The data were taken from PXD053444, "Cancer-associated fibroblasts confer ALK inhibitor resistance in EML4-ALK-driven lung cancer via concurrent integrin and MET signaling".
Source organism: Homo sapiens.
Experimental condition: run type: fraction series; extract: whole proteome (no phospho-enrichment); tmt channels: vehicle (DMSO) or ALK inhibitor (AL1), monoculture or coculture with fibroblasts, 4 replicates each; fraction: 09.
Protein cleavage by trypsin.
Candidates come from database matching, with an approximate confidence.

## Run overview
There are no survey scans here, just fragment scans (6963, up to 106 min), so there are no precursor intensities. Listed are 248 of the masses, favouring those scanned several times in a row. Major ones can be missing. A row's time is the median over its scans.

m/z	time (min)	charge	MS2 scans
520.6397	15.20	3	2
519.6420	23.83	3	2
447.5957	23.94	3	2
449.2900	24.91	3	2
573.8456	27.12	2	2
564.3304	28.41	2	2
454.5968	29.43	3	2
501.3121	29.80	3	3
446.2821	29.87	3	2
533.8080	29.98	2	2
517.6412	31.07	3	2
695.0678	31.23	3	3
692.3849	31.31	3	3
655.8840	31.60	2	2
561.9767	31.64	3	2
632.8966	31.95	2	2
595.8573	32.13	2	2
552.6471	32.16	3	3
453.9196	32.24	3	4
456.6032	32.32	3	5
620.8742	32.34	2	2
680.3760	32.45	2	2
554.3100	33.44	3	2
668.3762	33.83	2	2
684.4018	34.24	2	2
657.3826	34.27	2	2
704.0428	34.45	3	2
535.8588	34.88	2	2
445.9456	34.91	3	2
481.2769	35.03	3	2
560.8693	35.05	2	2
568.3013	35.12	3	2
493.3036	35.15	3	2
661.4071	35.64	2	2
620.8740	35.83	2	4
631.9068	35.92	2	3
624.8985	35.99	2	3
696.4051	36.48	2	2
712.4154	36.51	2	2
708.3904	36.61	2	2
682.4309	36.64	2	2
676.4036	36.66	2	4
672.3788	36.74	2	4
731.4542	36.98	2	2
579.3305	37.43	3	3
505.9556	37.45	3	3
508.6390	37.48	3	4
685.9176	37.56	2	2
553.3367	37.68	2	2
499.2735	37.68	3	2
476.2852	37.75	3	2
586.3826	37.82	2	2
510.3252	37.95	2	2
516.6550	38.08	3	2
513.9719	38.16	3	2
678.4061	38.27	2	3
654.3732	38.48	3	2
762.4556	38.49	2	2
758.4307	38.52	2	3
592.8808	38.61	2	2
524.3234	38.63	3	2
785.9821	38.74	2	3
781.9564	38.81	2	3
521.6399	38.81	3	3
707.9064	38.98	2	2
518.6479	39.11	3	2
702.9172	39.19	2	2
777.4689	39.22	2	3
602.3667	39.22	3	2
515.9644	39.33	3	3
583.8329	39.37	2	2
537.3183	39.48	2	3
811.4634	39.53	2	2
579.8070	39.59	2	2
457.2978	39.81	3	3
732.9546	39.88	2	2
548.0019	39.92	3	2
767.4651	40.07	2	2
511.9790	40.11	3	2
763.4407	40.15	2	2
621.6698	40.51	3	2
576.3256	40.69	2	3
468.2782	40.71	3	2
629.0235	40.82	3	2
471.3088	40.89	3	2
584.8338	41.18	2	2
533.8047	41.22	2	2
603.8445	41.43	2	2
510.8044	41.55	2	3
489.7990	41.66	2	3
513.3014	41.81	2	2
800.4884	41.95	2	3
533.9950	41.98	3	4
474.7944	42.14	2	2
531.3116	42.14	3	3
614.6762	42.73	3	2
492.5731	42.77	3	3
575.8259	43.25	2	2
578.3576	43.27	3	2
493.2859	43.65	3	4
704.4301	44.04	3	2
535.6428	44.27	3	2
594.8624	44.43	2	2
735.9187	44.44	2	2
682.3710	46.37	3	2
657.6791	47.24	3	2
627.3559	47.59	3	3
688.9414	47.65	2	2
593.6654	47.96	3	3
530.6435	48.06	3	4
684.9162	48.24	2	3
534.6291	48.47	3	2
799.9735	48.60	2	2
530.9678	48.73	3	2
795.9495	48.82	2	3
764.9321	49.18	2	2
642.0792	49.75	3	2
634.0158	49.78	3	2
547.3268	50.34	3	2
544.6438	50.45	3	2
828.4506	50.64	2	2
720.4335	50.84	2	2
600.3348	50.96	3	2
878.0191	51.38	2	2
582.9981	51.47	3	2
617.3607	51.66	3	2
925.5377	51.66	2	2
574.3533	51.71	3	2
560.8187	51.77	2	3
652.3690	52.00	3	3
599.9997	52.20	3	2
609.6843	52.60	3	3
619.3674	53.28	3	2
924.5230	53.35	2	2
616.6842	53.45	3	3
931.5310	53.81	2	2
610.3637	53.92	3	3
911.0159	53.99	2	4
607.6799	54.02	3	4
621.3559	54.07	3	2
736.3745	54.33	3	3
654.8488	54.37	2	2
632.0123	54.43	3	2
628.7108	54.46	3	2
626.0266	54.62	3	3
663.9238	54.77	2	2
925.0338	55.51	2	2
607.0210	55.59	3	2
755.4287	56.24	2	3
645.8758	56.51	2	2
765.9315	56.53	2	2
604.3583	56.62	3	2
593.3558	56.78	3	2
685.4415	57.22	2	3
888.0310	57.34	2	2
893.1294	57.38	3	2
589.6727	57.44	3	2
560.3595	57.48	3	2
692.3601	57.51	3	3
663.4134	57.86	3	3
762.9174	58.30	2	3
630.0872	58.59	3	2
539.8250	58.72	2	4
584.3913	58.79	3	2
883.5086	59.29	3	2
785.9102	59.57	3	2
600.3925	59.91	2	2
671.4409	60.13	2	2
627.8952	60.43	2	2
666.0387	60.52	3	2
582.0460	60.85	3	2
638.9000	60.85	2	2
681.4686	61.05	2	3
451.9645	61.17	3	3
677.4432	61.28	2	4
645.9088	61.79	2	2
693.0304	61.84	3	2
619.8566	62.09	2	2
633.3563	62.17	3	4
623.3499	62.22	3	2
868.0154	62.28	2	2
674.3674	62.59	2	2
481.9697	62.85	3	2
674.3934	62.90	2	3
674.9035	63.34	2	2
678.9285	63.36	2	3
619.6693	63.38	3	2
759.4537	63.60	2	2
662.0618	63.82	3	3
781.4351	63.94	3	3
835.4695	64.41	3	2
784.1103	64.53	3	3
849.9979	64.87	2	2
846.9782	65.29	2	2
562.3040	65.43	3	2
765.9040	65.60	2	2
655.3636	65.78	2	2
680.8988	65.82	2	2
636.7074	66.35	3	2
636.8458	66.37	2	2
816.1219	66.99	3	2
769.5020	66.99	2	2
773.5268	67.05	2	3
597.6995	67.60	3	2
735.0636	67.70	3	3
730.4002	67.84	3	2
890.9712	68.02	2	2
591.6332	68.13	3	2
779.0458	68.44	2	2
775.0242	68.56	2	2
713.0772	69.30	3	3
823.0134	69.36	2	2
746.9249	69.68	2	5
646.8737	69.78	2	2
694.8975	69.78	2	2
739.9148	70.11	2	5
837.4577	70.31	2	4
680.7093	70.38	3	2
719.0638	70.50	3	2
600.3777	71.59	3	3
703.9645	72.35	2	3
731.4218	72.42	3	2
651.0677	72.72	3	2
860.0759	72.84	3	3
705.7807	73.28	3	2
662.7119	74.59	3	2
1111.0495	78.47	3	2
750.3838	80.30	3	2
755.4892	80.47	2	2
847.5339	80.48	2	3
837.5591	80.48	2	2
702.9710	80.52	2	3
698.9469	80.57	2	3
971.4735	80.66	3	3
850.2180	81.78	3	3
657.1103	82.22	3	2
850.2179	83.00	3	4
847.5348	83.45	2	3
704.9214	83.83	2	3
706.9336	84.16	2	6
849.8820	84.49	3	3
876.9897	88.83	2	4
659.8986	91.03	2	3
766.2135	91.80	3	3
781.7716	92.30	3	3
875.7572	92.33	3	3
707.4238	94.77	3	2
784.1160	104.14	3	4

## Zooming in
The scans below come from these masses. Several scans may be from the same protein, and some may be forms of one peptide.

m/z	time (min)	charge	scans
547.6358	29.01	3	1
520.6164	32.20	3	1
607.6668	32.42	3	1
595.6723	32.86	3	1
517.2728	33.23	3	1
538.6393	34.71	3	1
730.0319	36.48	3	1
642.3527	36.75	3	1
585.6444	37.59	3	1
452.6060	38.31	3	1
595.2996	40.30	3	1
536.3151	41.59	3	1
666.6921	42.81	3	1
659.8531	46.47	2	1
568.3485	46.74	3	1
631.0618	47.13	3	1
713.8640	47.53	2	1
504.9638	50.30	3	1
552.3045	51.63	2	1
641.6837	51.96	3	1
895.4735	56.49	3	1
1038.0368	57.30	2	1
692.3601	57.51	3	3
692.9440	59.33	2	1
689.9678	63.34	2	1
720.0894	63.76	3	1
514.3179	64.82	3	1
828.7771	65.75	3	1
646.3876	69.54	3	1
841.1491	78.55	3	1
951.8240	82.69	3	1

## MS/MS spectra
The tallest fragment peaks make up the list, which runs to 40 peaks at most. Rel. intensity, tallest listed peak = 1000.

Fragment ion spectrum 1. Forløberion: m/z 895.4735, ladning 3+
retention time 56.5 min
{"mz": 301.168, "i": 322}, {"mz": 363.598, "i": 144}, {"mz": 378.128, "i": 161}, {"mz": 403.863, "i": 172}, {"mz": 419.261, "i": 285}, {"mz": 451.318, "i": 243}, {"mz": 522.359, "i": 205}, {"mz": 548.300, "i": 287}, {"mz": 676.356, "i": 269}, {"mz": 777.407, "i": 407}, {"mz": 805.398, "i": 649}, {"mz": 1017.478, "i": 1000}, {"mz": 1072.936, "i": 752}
Matched peaks: 451.318 -> y1; 522.359 -> y2; 419.261 -> b1; 548.300 -> b2; 676.356 -> b4; 805.398 -> b5; 1017.478 -> b7; 777.407 -> a5
Peptide candidates:
1. (+304.21)-NEGAEPDLIRSSLMSEEAK(+304.21) (90%)

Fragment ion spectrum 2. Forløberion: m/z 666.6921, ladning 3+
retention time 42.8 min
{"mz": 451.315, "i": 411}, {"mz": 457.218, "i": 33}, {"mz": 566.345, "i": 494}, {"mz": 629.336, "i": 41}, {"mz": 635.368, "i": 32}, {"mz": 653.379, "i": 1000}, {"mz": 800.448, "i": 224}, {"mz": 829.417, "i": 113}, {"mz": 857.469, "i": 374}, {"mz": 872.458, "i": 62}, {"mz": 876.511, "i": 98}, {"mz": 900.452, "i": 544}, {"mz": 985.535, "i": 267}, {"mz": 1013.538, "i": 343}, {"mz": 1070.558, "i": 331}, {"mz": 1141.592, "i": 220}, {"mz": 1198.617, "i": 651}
Matched peaks: 451.315 -> y1; 566.345 -> y2; 653.379 -> y3; 800.448 -> y4; 857.469 -> y5; 985.535 -> y7; 629.336 -> b6; 829.417 -> b8; 900.452 -> b9; 1013.538 -> b10; 1070.558 -> b11; 1141.592 -> b12; 1198.617 -> b13; 635.368 -> y3-H2O; 872.458 -> a9
Peptide candidates:
1. TSNVAREAALGAGFSDK(+304.21) (99%)

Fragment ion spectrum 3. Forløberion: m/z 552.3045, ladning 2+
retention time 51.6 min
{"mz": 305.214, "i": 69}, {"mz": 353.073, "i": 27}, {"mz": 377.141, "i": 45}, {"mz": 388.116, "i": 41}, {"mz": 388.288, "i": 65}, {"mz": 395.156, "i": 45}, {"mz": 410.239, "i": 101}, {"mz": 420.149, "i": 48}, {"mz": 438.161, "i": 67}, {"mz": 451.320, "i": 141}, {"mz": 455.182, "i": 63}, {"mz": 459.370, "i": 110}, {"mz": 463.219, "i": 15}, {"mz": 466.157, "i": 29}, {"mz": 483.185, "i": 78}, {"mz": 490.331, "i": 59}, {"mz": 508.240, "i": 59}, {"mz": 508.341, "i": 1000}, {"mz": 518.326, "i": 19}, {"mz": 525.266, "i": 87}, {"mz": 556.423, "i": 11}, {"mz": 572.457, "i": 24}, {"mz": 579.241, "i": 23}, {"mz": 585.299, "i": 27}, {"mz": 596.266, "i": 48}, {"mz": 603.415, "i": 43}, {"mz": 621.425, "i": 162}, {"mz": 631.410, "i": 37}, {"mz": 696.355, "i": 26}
Matched peaks: no assignments
Peptide candidates: none found

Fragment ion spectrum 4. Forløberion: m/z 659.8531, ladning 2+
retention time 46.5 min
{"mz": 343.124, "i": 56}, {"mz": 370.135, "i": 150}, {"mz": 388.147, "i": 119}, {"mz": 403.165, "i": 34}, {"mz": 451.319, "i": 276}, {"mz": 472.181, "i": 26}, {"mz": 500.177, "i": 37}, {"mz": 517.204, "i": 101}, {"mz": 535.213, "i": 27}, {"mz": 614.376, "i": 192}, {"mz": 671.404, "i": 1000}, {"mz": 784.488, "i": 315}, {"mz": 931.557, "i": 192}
Matched peaks: 451.319 -> y1; 784.488 -> y4; 931.557 -> y5
Peptide candidates:
1. (+42.01)-MDVFSFVK(+304.21) (65%)
2. other (35%)

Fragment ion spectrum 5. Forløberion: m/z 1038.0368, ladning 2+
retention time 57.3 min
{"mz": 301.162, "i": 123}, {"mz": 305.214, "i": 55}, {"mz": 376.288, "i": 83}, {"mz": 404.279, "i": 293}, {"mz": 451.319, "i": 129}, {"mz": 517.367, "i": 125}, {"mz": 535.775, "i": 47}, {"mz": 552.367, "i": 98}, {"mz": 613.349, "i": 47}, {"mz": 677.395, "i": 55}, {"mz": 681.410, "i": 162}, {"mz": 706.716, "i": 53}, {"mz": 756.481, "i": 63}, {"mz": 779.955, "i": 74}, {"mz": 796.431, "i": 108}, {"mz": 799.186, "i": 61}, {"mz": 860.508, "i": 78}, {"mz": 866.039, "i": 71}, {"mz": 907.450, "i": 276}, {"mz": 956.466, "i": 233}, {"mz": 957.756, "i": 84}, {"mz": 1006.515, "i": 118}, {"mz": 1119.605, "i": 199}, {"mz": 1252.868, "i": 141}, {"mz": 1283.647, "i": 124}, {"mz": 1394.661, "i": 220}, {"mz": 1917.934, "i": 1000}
Matched peaks: 451.319 -> y1; 552.367 -> y2; 681.410 -> y3; 796.431 -> y4; 956.466 -> y5; 1283.647 -> y8; 404.279 -> b1; 517.367 -> b2; 677.395 -> b3; 907.450 -> b5; 1006.515 -> b6; 1119.605 -> b7; 1394.661 -> b9; 376.288 -> a1; 305.214 -> cleaved tag
Peptide candidates:
1. (+304.21)-VLC(+57.02)DDVIC(+57.02)DETK(+304.21) (99%)

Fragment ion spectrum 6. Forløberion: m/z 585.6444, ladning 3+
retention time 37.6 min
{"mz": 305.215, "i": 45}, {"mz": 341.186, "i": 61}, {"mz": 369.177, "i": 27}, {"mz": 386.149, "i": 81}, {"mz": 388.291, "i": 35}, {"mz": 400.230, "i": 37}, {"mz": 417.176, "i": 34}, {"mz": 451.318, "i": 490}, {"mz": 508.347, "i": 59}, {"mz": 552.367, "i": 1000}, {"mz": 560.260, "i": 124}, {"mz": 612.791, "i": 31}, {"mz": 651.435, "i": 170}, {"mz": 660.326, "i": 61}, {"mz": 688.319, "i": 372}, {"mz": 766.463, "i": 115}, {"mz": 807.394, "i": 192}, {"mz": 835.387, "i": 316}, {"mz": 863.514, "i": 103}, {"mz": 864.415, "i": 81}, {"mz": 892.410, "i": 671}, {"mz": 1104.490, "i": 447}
Matched peaks: 451.318 -> y1; 552.367 -> y2; 651.435 -> y3; 766.463 -> y4; 863.514 -> y5; 400.230 -> b4; 560.260 -> b5; 688.319 -> b6; 835.387 -> b7; 892.410 -> b8; 1104.490 -> b10; 660.326 -> a6; 807.394 -> a7; 864.415 -> a8; 369.177 -> internal GPDV; 417.176 -> internal FGPD; 305.215 -> cleaved tag
Peptide candidates:
1. RGVSC(+57.02)QFGPDVTK(+304.21) (99%)

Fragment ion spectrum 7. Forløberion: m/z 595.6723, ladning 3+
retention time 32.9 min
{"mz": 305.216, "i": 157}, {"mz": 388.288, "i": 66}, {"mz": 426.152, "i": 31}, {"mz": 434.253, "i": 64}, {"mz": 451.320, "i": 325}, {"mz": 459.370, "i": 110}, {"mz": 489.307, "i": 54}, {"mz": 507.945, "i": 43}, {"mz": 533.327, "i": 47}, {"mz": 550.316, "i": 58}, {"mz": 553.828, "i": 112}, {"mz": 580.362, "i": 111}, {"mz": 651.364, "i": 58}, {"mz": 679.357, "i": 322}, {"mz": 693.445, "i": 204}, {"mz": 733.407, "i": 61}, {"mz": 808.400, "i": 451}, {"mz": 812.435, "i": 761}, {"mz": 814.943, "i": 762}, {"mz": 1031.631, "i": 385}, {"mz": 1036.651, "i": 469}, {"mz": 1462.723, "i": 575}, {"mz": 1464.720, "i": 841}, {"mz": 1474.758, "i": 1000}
Matched peaks: 451.320 -> y1; 580.362 -> y2; 693.445 -> y3; 489.307 -> y6²⁺; 553.828 -> y7²⁺; 550.316 -> b3; 679.357 -> b4; 808.400 -> b5; 651.364 -> a4; 305.216 -> cleaved tag
Peptide candidates:
1. (+304.21)-GSTEEGARLEK(+304.21) (99%)

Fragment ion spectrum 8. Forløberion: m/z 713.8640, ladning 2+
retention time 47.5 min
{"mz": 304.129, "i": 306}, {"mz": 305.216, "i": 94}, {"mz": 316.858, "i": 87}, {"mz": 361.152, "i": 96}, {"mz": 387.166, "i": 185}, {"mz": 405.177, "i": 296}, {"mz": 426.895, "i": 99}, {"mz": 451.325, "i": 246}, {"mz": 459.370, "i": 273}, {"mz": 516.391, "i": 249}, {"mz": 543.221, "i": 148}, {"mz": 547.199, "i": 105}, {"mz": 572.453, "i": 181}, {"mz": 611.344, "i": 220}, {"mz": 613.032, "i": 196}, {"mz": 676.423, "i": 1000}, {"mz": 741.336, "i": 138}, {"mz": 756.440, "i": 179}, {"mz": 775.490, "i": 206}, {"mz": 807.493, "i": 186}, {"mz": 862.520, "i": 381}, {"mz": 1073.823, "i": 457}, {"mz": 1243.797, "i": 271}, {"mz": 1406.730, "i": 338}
Matched peaks: no assignments
Peptide candidates: none found

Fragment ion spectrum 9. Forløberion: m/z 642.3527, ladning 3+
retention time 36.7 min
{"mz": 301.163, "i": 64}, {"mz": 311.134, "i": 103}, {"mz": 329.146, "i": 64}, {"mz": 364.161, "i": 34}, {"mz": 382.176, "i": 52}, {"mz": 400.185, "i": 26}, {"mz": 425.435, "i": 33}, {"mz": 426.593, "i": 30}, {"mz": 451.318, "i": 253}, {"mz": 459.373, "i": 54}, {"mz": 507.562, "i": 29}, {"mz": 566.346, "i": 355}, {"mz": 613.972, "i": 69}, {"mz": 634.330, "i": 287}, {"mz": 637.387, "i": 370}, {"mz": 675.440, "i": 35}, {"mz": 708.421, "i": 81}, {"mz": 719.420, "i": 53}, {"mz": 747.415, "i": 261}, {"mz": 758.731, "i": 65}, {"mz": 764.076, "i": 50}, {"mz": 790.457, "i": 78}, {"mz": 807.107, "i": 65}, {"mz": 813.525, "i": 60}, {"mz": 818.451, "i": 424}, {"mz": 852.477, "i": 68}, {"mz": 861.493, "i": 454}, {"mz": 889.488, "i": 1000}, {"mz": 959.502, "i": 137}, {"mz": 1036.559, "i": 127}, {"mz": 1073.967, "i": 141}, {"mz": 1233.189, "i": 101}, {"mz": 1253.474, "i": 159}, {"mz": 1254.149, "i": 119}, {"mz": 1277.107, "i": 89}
Matched peaks: 451.318 -> y1; 566.346 -> y2; 637.387 -> y3; 708.421 -> y4; 852.477 -> y6; 1036.559 -> y8; 301.163 -> b3; 634.330 -> b6; 747.415 -> b7; 818.451 -> b8; 889.488 -> b9; 719.420 -> a7; 790.457 -> a8; 861.493 -> a9; 329.146 -> internal PSGS; 400.185 -> internal PSGSA
Peptide candidates:
1. RSGVAYIAAPSGSAADK(+304.21) (99%)

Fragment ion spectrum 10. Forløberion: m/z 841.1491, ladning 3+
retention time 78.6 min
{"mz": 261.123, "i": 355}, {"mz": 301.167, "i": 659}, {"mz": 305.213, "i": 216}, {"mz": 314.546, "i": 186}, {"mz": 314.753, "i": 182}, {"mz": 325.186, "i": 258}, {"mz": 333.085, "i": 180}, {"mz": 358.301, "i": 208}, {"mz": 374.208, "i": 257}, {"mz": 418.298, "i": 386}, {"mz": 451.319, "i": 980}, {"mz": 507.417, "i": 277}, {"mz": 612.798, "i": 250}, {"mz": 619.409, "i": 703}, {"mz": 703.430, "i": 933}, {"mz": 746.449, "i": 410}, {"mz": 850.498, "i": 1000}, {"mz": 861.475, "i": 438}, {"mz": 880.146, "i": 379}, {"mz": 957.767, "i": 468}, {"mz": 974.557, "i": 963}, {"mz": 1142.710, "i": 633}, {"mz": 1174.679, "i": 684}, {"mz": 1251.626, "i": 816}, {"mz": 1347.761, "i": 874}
Matched peaks: 451.319 -> y1; 746.449 -> y4; 861.475 -> y5; 974.557 -> y6; 1347.761 -> y9; 418.298 -> b1; 703.430 -> b4; 850.498 -> b5; 1174.679 -> b8; 261.123 -> internal PY; 325.186 -> internal PNL; 374.208 -> internal LPY; 305.213 -> cleaved tag
Peptide candidates:
1. (+304.21)-LGLDFPNLPYLIDGTHK(+304.21) (99%)

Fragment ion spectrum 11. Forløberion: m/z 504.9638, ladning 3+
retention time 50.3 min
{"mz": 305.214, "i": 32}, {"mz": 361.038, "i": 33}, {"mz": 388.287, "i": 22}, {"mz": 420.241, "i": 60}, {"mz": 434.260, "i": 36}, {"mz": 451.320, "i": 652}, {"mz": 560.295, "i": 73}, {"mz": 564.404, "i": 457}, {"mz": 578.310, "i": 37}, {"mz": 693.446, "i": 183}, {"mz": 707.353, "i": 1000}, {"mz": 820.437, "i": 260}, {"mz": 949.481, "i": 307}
Matched peaks: 451.320 -> y1; 564.404 -> y2; 693.446 -> y3; 420.241 -> b1; 578.310 -> b3; 707.353 -> b4; 820.437 -> b5; 949.481 -> b6; 560.295 -> b3-H2O; 305.214 -> cleaved tag
Peptide candidates:
1. (+304.21)-DGTELELK(+304.21) (99%)

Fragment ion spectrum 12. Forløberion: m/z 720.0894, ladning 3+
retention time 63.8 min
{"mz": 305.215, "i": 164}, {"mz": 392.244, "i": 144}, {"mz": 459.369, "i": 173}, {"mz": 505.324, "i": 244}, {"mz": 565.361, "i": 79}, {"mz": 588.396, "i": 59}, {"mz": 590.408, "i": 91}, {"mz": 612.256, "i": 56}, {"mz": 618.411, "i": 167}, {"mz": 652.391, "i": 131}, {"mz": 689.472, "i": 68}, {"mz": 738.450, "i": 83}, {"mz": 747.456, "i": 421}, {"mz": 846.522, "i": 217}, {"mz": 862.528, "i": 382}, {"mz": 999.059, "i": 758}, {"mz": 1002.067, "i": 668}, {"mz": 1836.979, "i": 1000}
Matched peaks: 565.361 -> y2; 652.391 -> y3; 862.528 -> y5; 392.244 -> b1; 505.324 -> b2; 618.411 -> b3; 747.456 -> b4; 846.522 -> b5; 305.215 -> cleaved tag
Peptide candidates:
1. (+304.21)-SLIEVYMRPLSNK(+304.21) (99%)

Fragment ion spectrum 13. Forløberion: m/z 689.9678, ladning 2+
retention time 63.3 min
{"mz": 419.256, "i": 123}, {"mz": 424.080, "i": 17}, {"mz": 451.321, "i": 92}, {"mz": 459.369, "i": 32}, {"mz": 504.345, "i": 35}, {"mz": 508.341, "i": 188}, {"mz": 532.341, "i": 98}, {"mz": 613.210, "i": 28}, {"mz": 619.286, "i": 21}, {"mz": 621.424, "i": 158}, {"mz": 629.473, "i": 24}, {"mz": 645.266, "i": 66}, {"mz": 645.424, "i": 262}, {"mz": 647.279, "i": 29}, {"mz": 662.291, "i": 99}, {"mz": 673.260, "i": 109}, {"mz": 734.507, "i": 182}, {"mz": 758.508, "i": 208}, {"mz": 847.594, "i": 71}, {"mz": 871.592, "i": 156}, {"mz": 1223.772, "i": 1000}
Matched peaks: 451.321 -> y1; 508.341 -> y2; 621.424 -> y3; 734.507 -> y4; 847.594 -> y5; 419.256 -> b1; 532.341 -> b2; 645.424 -> b3; 758.508 -> b4; 871.592 -> b5; 504.345 -> a2
Peptide candidates:
1. (+304.21)-NLLLLGK(+304.21) (95%)

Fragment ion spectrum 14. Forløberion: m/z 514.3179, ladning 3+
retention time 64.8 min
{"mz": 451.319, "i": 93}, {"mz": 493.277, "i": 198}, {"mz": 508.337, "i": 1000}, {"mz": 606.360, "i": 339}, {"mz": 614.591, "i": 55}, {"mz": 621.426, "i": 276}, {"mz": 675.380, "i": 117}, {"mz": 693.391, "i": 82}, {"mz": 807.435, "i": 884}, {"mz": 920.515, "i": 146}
Matched peaks: 451.319 -> y1; 508.337 -> y2; 621.426 -> y3; 493.277 -> b2; 606.360 -> b3; 693.391 -> b4; 807.435 -> b5; 920.515 -> b6; 675.380 -> b4-H2O
Peptide candidates:
1. (+304.21)-GMISNLLGK(+304.21) (99%)

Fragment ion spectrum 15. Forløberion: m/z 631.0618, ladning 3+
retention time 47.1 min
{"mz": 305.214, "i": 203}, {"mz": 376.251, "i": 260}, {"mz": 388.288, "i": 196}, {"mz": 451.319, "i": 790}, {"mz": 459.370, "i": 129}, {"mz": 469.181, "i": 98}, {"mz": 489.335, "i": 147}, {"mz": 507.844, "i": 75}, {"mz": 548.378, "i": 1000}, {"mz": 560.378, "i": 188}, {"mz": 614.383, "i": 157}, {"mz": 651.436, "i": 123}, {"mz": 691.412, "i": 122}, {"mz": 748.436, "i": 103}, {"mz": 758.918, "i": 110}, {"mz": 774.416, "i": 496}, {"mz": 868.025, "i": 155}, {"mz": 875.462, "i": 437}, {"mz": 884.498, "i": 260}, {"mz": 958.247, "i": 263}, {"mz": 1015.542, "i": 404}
Matched peaks: 451.319 -> y1; 548.378 -> y2; 376.251 -> b1; 489.335 -> b2; 560.378 -> b3; 691.412 -> b4; 748.436 -> b5; 305.214 -> cleaved tag
Peptide candidates:
1. (+304.21)-ALAMGYK(+304.21)PK(+304.21) (99%)

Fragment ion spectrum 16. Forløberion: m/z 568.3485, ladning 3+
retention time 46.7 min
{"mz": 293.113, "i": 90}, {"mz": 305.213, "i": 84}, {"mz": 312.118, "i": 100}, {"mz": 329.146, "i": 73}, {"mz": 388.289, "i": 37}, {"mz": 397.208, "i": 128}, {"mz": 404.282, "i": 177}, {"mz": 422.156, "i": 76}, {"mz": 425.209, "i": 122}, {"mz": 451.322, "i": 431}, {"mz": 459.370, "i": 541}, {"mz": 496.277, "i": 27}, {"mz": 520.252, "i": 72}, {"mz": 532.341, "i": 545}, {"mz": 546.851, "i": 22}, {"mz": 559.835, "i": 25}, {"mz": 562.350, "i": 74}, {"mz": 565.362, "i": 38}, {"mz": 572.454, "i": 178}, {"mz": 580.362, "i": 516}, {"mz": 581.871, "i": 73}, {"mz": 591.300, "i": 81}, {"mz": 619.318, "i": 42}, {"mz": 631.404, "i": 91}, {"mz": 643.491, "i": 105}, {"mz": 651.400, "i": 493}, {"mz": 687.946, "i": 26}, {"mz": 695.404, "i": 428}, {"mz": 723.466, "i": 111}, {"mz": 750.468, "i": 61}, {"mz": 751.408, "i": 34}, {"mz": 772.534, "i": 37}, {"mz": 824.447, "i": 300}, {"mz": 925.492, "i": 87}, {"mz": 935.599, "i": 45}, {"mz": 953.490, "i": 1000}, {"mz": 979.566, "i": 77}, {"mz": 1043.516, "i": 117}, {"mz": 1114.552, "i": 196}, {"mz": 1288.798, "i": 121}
Matched peaks: no assignments
Peptide candidates: no reliable match

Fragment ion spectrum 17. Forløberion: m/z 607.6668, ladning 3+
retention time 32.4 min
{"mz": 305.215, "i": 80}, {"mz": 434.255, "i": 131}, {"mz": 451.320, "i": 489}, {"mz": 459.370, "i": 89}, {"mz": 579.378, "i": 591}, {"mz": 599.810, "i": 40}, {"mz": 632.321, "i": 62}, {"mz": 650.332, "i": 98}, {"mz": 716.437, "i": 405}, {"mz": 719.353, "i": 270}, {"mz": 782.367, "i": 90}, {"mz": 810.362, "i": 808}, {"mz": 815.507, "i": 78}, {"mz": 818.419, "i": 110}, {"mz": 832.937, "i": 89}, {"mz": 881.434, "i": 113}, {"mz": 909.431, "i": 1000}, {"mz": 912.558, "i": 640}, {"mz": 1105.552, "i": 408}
Matched peaks: 451.320 -> y1; 579.378 -> y2; 716.437 -> y3; 815.507 -> y4; 912.558 -> y5; 434.255 -> b1; 650.332 -> b3; 810.362 -> b4; 909.431 -> b5; 1105.552 -> b7; 632.321 -> b3-H2O; 782.367 -> a4; 881.434 -> a5; 305.215 -> cleaved tag
Peptide candidates:
1. (+304.21)-EESC(+57.02)VPVHQK(+304.21) (99%)

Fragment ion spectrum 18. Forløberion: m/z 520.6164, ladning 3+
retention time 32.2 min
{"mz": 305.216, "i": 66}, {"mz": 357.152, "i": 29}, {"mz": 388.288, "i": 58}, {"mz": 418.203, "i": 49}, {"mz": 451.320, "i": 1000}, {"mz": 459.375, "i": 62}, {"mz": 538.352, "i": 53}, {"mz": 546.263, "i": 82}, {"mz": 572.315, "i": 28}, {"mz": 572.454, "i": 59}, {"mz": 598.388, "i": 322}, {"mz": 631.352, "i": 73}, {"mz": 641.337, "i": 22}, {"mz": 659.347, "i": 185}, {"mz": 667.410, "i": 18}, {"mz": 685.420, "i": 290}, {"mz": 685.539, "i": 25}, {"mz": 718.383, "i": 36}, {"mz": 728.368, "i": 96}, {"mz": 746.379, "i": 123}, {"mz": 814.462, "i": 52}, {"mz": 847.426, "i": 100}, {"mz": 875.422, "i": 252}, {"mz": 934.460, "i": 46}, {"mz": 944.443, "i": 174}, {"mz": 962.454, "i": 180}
Matched peaks: 451.320 -> y1; 598.388 -> y2; 685.420 -> y3; 814.462 -> y4; 418.203 -> b4; 546.263 -> b5; 659.347 -> b6; 746.379 -> b7; 875.422 -> b8; 962.454 -> b9; 667.410 -> y3-H2O; 641.337 -> b6-H2O; 728.368 -> b7-H2O; 944.443 -> b9-H2O; 631.352 -> a6; 718.383 -> a7; 847.426 -> a8; 934.460 -> a9; 305.216 -> cleaved tag
Peptide candidates:
1. SSSRQLSESFK(+304.21) (99%)

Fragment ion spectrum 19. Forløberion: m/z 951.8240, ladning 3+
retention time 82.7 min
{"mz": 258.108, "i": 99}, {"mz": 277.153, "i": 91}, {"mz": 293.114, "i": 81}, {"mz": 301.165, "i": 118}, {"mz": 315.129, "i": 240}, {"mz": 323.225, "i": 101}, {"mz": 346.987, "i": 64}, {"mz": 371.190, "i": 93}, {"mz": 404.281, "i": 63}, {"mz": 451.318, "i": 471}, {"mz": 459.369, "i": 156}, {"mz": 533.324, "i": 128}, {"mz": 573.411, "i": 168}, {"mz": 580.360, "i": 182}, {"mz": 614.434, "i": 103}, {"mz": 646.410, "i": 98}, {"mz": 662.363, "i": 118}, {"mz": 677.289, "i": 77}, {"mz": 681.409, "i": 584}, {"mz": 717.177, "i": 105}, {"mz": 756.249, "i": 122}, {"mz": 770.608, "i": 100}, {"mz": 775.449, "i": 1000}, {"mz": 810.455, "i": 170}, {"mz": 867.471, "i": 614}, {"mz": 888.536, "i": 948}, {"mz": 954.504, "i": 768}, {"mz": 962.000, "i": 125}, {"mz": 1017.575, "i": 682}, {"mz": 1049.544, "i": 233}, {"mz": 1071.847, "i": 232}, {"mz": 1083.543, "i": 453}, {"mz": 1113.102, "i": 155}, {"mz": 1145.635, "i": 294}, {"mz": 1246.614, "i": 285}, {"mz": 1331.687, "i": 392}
Matched peaks: 451.318 -> y1; 580.360 -> y2; 681.409 -> y3; 810.455 -> y4; 867.471 -> y5; 954.504 -> y6; 1083.543 -> y7; 1246.614 -> y8; 404.281 -> b1; 533.324 -> b2; 662.363 -> b3; 775.449 -> b4; 888.536 -> b5; 1017.575 -> b6; 1145.635 -> b7; 1331.687 -> b9; 258.108 -> internal EQ; 277.153 -> internal YL; 293.114 -> internal YE; 315.129 -> internal QAD; 371.190 -> internal LEQ
Peptide candidates:
1. (+304.21)-VEEILEQADYLYESGETEK(+304.21) (99%)

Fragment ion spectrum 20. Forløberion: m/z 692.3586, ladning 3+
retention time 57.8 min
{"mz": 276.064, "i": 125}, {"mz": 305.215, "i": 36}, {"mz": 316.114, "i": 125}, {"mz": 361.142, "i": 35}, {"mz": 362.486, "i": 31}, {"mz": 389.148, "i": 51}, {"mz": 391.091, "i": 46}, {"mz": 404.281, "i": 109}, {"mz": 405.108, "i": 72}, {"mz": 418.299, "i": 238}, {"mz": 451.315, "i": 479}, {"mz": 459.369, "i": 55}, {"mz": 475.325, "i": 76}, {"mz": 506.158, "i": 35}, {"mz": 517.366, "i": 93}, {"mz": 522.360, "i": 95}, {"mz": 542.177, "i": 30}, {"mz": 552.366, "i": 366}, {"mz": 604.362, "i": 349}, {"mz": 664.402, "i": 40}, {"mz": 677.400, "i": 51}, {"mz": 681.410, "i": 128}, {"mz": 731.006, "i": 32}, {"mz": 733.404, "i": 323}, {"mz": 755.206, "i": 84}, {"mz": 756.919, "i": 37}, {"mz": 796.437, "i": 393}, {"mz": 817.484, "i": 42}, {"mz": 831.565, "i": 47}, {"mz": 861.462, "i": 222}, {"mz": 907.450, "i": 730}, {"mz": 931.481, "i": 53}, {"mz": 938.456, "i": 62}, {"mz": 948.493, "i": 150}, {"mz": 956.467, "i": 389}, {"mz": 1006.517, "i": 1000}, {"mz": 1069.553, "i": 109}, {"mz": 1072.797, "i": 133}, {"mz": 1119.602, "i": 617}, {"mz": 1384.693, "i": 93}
Same neutral mass as scan 5, in a different charge state and at about the same time. Shared peaks include scan 5's b5, b6, b7, y1, y2, y3, y4 and y5.
Matched peaks: 451.315 -> y1; 552.366 -> y2; 681.410 -> y3; 796.437 -> y4; 956.467 -> y5; 1069.553 -> y6; 404.281 -> b1; 517.366 -> b2; 677.400 -> b3; 907.450 -> b5; 1006.517 -> b6; 1119.602 -> b7; 938.456 -> y5-H2O; 276.064 -> internal C(+57.02)D; 389.148 -> internal LC(+57.02)D; 391.091 -> internal C(+57.02)DD; 405.108 -> internal C(+57.02)DE; 506.158 -> internal C(+57.02)DET; 305.215 -> cleaved tag
Peptide candidates:
1. (+304.21)-VLC(+57.02)DDVIC(+57.02)DETK(+304.21) (99%)

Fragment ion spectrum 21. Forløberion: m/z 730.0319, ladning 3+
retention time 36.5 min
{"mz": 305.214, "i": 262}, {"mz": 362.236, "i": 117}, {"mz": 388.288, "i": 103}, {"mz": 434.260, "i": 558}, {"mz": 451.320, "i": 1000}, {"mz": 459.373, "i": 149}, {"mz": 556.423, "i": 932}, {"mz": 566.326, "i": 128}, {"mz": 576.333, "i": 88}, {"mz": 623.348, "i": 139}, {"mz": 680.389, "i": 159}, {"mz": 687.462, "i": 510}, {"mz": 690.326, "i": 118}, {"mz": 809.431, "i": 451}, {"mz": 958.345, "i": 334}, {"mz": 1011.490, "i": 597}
Matched peaks: 451.320 -> y1; 680.389 -> y3; 809.431 -> y4; 1011.490 -> y6; 362.236 -> b1; 566.326 -> b3; 623.348 -> b4; 690.326 -> b11²⁺; 305.214 -> cleaved tag
Peptide candidates:
1. (+304.21)-GGFGPRDADSDENDK(+304.21) (99%)

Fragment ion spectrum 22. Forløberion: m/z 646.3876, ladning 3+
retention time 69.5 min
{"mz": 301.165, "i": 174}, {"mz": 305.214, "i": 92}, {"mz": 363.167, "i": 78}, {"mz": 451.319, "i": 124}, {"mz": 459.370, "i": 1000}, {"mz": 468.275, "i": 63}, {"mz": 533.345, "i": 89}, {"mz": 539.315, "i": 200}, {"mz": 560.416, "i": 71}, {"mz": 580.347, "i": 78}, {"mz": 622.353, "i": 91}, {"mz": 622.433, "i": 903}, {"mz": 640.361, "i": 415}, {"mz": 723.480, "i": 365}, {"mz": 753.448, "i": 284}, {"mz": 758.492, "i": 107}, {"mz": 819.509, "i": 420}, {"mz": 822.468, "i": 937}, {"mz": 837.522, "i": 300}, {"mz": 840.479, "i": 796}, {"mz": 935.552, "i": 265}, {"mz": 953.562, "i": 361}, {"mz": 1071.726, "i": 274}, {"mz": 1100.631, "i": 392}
Matched peaks: no assignments
Peptide candidates: unknown

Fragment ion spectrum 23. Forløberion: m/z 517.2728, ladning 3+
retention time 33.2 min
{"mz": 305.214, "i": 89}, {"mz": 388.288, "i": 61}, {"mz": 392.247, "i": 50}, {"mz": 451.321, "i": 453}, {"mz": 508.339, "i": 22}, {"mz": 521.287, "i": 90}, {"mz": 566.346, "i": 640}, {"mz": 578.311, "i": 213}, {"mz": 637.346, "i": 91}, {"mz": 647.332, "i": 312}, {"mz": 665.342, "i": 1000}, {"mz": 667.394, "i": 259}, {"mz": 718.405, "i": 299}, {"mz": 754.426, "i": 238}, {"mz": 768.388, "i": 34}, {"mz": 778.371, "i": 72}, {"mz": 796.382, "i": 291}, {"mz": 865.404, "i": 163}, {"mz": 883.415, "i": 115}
Matched peaks: 451.321 -> y1; 566.346 -> y2; 667.394 -> y3; 754.426 -> y4; 392.247 -> b1; 521.287 -> b2; 578.311 -> b3; 665.342 -> b4; 796.382 -> b5; 883.415 -> b6; 647.332 -> b4-H2O; 778.371 -> b5-H2O; 865.404 -> b6-H2O; 637.346 -> a4; 768.388 -> a5; 305.214 -> cleaved tag
Peptide candidates:
1. (+304.21)-SEGSMSTDK(+304.21) (99%)

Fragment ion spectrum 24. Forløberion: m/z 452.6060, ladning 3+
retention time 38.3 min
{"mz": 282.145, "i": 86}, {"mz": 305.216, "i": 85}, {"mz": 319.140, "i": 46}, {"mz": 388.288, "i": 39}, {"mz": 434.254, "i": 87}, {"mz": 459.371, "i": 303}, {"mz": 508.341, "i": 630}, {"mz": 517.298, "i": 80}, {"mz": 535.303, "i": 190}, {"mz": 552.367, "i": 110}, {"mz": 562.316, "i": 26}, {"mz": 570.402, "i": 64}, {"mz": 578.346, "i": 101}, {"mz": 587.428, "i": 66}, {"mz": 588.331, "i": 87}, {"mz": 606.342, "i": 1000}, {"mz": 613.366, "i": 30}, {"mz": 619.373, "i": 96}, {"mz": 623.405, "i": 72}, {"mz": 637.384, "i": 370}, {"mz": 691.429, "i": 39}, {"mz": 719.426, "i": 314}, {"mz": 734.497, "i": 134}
Matched peaks: 508.341 -> y2; 637.384 -> y3; 434.254 -> b1; 535.303 -> b2; 606.342 -> b3; 719.426 -> b4; 619.373 -> y3-H2O; 517.298 -> b2-H2O; 588.331 -> b3-H2O; 578.346 -> a3; 691.429 -> a4; 305.216 -> cleaved tag
Peptide candidates:
1. (+304.21)-ETAIEGK(+304.21) (99%)

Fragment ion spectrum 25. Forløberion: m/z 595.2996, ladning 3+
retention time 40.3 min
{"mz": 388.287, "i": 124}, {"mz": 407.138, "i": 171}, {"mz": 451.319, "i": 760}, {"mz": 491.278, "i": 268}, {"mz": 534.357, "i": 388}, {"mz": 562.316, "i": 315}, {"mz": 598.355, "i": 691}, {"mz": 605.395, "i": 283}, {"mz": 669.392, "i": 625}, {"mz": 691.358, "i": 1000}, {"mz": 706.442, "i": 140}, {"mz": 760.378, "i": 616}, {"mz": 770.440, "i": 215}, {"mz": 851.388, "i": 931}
Matched peaks: 451.319 -> y1; 598.355 -> y2; 669.392 -> y3; 770.440 -> y4; 491.278 -> b2; 562.316 -> b3; 691.358 -> b4; 851.388 -> b5; 534.357 -> y2-CH4SO; 605.395 -> y3-CH4SO; 706.442 -> y4-CH4SO
Peptide candidates:
1. (+304.21)-ADAEC(+57.02)YTAM(+15.99)K(+304.21) (99%)

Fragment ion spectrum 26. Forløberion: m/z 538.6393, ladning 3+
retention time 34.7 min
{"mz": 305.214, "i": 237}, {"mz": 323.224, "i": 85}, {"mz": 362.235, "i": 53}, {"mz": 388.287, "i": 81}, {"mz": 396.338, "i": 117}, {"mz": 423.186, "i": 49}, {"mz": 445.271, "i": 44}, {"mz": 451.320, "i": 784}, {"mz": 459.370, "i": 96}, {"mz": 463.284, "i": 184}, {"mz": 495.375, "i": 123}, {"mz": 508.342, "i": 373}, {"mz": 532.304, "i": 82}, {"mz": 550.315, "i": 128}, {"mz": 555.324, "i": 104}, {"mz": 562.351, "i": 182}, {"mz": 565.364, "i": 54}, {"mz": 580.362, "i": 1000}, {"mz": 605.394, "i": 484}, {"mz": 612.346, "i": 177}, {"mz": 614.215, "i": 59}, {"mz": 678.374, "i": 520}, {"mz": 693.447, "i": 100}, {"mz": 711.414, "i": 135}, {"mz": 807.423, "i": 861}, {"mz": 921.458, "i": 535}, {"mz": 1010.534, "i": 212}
Matched peaks: 451.320 -> y1; 580.362 -> y2; 693.447 -> y3; 362.235 -> b1; 463.284 -> b2; 550.315 -> b3; 678.374 -> b4; 807.423 -> b5; 921.458 -> b6; 562.351 -> y2-H2O; 445.271 -> b2-H2O; 532.304 -> b3-H2O; 305.214 -> cleaved tag
Peptide candidates:
1. (+304.21)-GTSQENIEK(+304.21) (99%)

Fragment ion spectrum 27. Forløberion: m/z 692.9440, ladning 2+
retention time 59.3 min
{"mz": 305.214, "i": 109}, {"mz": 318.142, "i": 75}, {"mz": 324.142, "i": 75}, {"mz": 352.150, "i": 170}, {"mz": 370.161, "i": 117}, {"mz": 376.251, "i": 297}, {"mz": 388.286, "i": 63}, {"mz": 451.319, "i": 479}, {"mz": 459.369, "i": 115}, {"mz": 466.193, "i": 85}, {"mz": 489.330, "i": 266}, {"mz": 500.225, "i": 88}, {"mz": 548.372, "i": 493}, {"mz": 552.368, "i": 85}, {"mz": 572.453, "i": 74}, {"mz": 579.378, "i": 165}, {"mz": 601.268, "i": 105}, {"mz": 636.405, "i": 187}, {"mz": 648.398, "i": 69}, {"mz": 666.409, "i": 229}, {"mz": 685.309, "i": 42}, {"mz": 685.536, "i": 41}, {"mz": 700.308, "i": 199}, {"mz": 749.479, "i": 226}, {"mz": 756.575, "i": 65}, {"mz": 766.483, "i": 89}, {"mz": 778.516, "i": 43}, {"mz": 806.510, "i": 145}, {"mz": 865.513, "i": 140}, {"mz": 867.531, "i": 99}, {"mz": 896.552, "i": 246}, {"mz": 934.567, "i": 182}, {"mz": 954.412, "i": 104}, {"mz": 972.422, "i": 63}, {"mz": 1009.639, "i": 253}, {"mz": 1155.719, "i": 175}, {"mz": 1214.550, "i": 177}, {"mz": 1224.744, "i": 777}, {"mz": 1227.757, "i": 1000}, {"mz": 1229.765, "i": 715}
Matched peaks: 451.319 -> y1; 579.378 -> y2; 749.479 -> y4; 896.552 -> y5; 1009.639 -> y6; 376.251 -> b1; 489.330 -> b2; 636.405 -> b3; 806.510 -> b5; 934.567 -> b6; 778.516 -> a5; 305.214 -> cleaved tag
Peptide candidates:
1. (+304.21)-ALFGLQK(+304.21) (98%)

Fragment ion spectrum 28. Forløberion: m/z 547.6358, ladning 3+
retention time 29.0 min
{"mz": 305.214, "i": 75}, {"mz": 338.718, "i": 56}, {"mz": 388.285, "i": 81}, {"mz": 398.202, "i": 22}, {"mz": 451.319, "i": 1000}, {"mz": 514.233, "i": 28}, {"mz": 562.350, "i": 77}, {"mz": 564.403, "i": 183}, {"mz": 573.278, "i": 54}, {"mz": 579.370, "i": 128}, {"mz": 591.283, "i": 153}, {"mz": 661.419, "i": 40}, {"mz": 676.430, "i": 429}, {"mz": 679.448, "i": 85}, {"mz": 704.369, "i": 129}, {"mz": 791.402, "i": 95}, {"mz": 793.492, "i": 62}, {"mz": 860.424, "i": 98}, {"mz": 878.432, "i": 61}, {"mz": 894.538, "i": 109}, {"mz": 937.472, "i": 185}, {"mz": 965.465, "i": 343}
Matched peaks: 451.319 -> y1; 676.430 -> y3; 338.718 -> y3²⁺; 591.283 -> b5; 704.369 -> b6; 791.402 -> b7; 878.432 -> b8; 965.465 -> b9; 562.350 -> y2-NH3; 573.278 -> b5-H2O; 860.424 -> b8-H2O; 937.472 -> a9; 305.214 -> cleaved tag
Peptide candidates:
1. RYPSSISSSPQK(+304.21) (99%)

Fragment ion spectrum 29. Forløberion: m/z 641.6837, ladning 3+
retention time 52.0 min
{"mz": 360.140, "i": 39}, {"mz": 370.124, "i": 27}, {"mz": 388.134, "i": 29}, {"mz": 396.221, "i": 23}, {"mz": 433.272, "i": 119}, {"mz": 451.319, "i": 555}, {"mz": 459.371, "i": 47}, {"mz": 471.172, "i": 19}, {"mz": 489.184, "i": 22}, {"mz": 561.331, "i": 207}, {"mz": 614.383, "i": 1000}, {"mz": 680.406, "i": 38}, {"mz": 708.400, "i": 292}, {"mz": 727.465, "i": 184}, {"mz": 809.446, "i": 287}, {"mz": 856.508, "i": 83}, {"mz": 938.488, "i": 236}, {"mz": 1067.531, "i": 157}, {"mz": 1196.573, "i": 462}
Matched peaks: 451.319 -> y1; 614.383 -> y2; 727.465 -> y3; 856.508 -> y4; 433.272 -> b1; 561.331 -> b2; 708.400 -> b3; 809.446 -> b4; 938.488 -> b5; 1067.531 -> b6; 1196.573 -> b7; 680.406 -> a3; 360.140 -> internal TEE; 370.124 -> internal EEE-H2O; 388.134 -> internal EEE; 489.184 -> internal TEEE
Peptide candidates:
1. (+304.21)-QQFTEEEIYK(+304.21) (99%)

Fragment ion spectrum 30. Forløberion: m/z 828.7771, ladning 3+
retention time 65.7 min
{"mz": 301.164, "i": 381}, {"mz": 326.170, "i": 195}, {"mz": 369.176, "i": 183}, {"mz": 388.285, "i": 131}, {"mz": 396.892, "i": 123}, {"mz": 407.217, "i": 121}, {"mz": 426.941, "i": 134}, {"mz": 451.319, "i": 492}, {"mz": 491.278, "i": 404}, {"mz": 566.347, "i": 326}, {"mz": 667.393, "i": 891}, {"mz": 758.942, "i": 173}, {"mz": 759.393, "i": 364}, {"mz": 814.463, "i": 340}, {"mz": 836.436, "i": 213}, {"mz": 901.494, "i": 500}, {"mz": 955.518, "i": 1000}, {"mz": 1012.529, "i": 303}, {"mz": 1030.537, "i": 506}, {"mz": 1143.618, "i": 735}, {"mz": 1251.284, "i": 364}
Matched peaks: 451.319 -> y1; 566.347 -> y2; 667.393 -> y3; 814.463 -> y4; 901.494 -> y5; 1030.537 -> y6; 1143.618 -> y7; 491.278 -> b2; 759.393 -> b5; 955.518 -> b7; 1012.529 -> y6-H2O; 326.170 -> internal PVE
Peptide candidates:
1. (+304.21)-ADPNGPVEGTVIESFTDK(+304.21) (99%)

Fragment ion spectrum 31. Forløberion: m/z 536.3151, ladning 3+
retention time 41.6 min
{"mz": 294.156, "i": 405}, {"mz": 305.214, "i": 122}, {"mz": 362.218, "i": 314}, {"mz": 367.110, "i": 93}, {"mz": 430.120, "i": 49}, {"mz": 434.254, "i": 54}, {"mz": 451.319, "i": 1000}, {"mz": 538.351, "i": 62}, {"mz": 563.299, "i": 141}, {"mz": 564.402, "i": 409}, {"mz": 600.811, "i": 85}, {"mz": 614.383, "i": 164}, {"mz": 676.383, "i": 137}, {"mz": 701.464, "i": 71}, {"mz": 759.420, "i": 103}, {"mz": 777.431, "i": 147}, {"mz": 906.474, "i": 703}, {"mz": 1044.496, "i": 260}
Matched peaks: 451.319 -> y1; 564.402 -> y2; 701.464 -> y3; 434.254 -> b1; 563.299 -> b2; 676.383 -> b3; 777.431 -> b4; 906.474 -> b5; 759.420 -> b4-H2O; 305.214 -> cleaved tag
Peptide candidates:
1. (+304.21)-EELTEHIK(+304.21) (99%)

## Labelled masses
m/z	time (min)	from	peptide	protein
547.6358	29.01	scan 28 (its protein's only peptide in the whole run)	RYPSSISSSPQK(+304.21)	UBAP2L (rests on one peptide)
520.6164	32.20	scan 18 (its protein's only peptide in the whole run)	SSSRQLSESFK(+304.21)	SSRP1 (rests on one peptide)
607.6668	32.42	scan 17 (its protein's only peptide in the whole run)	(+304.21)-EESC(+57.02)VPVHQK(+304.21)	AKAP1 (rests on one peptide)
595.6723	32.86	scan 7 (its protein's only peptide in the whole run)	(+304.21)-GSTEEGARLEK(+304.21)	ANTXR2 (rests on one peptide)
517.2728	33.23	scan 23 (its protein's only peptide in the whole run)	(+304.21)-SEGSMSTDK(+304.21)	SLTM (rests on one peptide)
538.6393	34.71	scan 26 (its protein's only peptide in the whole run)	(+304.21)-GTSQENIEK(+304.21)	PHYH (rests on one peptide)
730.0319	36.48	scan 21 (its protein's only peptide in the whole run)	(+304.21)-GGFGPRDADSDENDK(+304.21)	PUM1 (rests on one peptide)
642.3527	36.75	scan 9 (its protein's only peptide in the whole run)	RSGVAYIAAPSGSAADK(+304.21)	ATIC (rests on one peptide)
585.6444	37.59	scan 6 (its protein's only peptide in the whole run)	RGVSC(+57.02)QFGPDVTK(+304.21)	PPP5C (rests on one peptide)
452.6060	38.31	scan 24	(+304.21)-ETAIEGK(+304.21)	NES
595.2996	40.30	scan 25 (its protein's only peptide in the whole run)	(+304.21)-ADAEC(+57.02)YTAM(+15.99)K(+304.21)	ERLIN2 (rests on one peptide)
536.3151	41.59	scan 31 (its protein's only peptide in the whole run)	(+304.21)-EELTEHIK(+304.21)	MIA2 (or a close relative) (rests on one peptide)
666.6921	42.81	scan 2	TSNVAREAALGAGFSDK(+304.21)	HADHB
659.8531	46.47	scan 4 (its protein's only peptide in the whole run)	(+42.01)-MDVFSFVK(+304.21) (uncertain)	FRMPD4, if the peptide is right (rests on one peptide)
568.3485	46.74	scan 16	not assigned	-
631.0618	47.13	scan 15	(+304.21)-ALAMGYK(+304.21)PK(+304.21)	HADHB
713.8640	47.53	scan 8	not assigned	-
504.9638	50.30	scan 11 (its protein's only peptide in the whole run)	(+304.21)-DGTELELK(+304.21)	LBR (rests on one peptide)
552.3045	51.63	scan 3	not assigned	-
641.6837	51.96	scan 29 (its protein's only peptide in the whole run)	(+304.21)-QQFTEEEIYK(+304.21)	PAF1 (rests on one peptide)
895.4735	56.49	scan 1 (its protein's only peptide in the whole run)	(+304.21)-NEGAEPDLIRSSLMSEEAK(+304.21)	STX8 (rests on one peptide)
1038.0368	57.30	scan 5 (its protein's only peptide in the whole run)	(+304.21)-VLC(+57.02)DDVIC(+57.02)DETK(+304.21)	COL1A1 (rests on one peptide)
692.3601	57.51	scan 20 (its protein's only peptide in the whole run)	(+304.21)-VLC(+57.02)DDVIC(+57.02)DETK(+304.21)	COL1A1 (rests on one peptide)
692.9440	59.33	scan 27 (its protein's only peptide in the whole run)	(+304.21)-ALFGLQK(+304.21)	EDIL3 (rests on one peptide)
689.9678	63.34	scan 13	(+304.21)-NLLLLGK(+304.21)	RMDN1 (or a close relative)
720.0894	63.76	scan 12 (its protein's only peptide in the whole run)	(+304.21)-SLIEVYMRPLSNK(+304.21)	NAGA (rests on one peptide)
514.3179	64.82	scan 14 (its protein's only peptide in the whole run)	(+304.21)-GMISNLLGK(+304.21)	SERPINE1 (rests on one peptide)
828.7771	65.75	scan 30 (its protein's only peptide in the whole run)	(+304.21)-ADPNGPVEGTVIESFTDK(+304.21)	MTIF2 (rests on one peptide)
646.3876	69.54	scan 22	not assigned	-
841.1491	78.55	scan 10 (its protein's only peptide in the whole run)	(+304.21)-LGLDFPNLPYLIDGTHK(+304.21)	GSTM2 (rests on one peptide)
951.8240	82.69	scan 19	(+304.21)-VEEILEQADYLYESGETEK(+304.21)	RMDN1

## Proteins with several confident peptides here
- Scans 2 and 15: 2 peptides of Trifunctional enzyme subunit beta, mitochondrial (HADHB, P55084). These scans cover residues 112-128 and 326-334 of its 474 residues.
- Scans 13 and 19: 2 peptides of Regulator of microtubule dynamics protein 1 (RMDN1, Q96DB5). These scans cover residues 83-101 and 262-268 of its 314 residues. 1 of the peptides could also come from a close relative.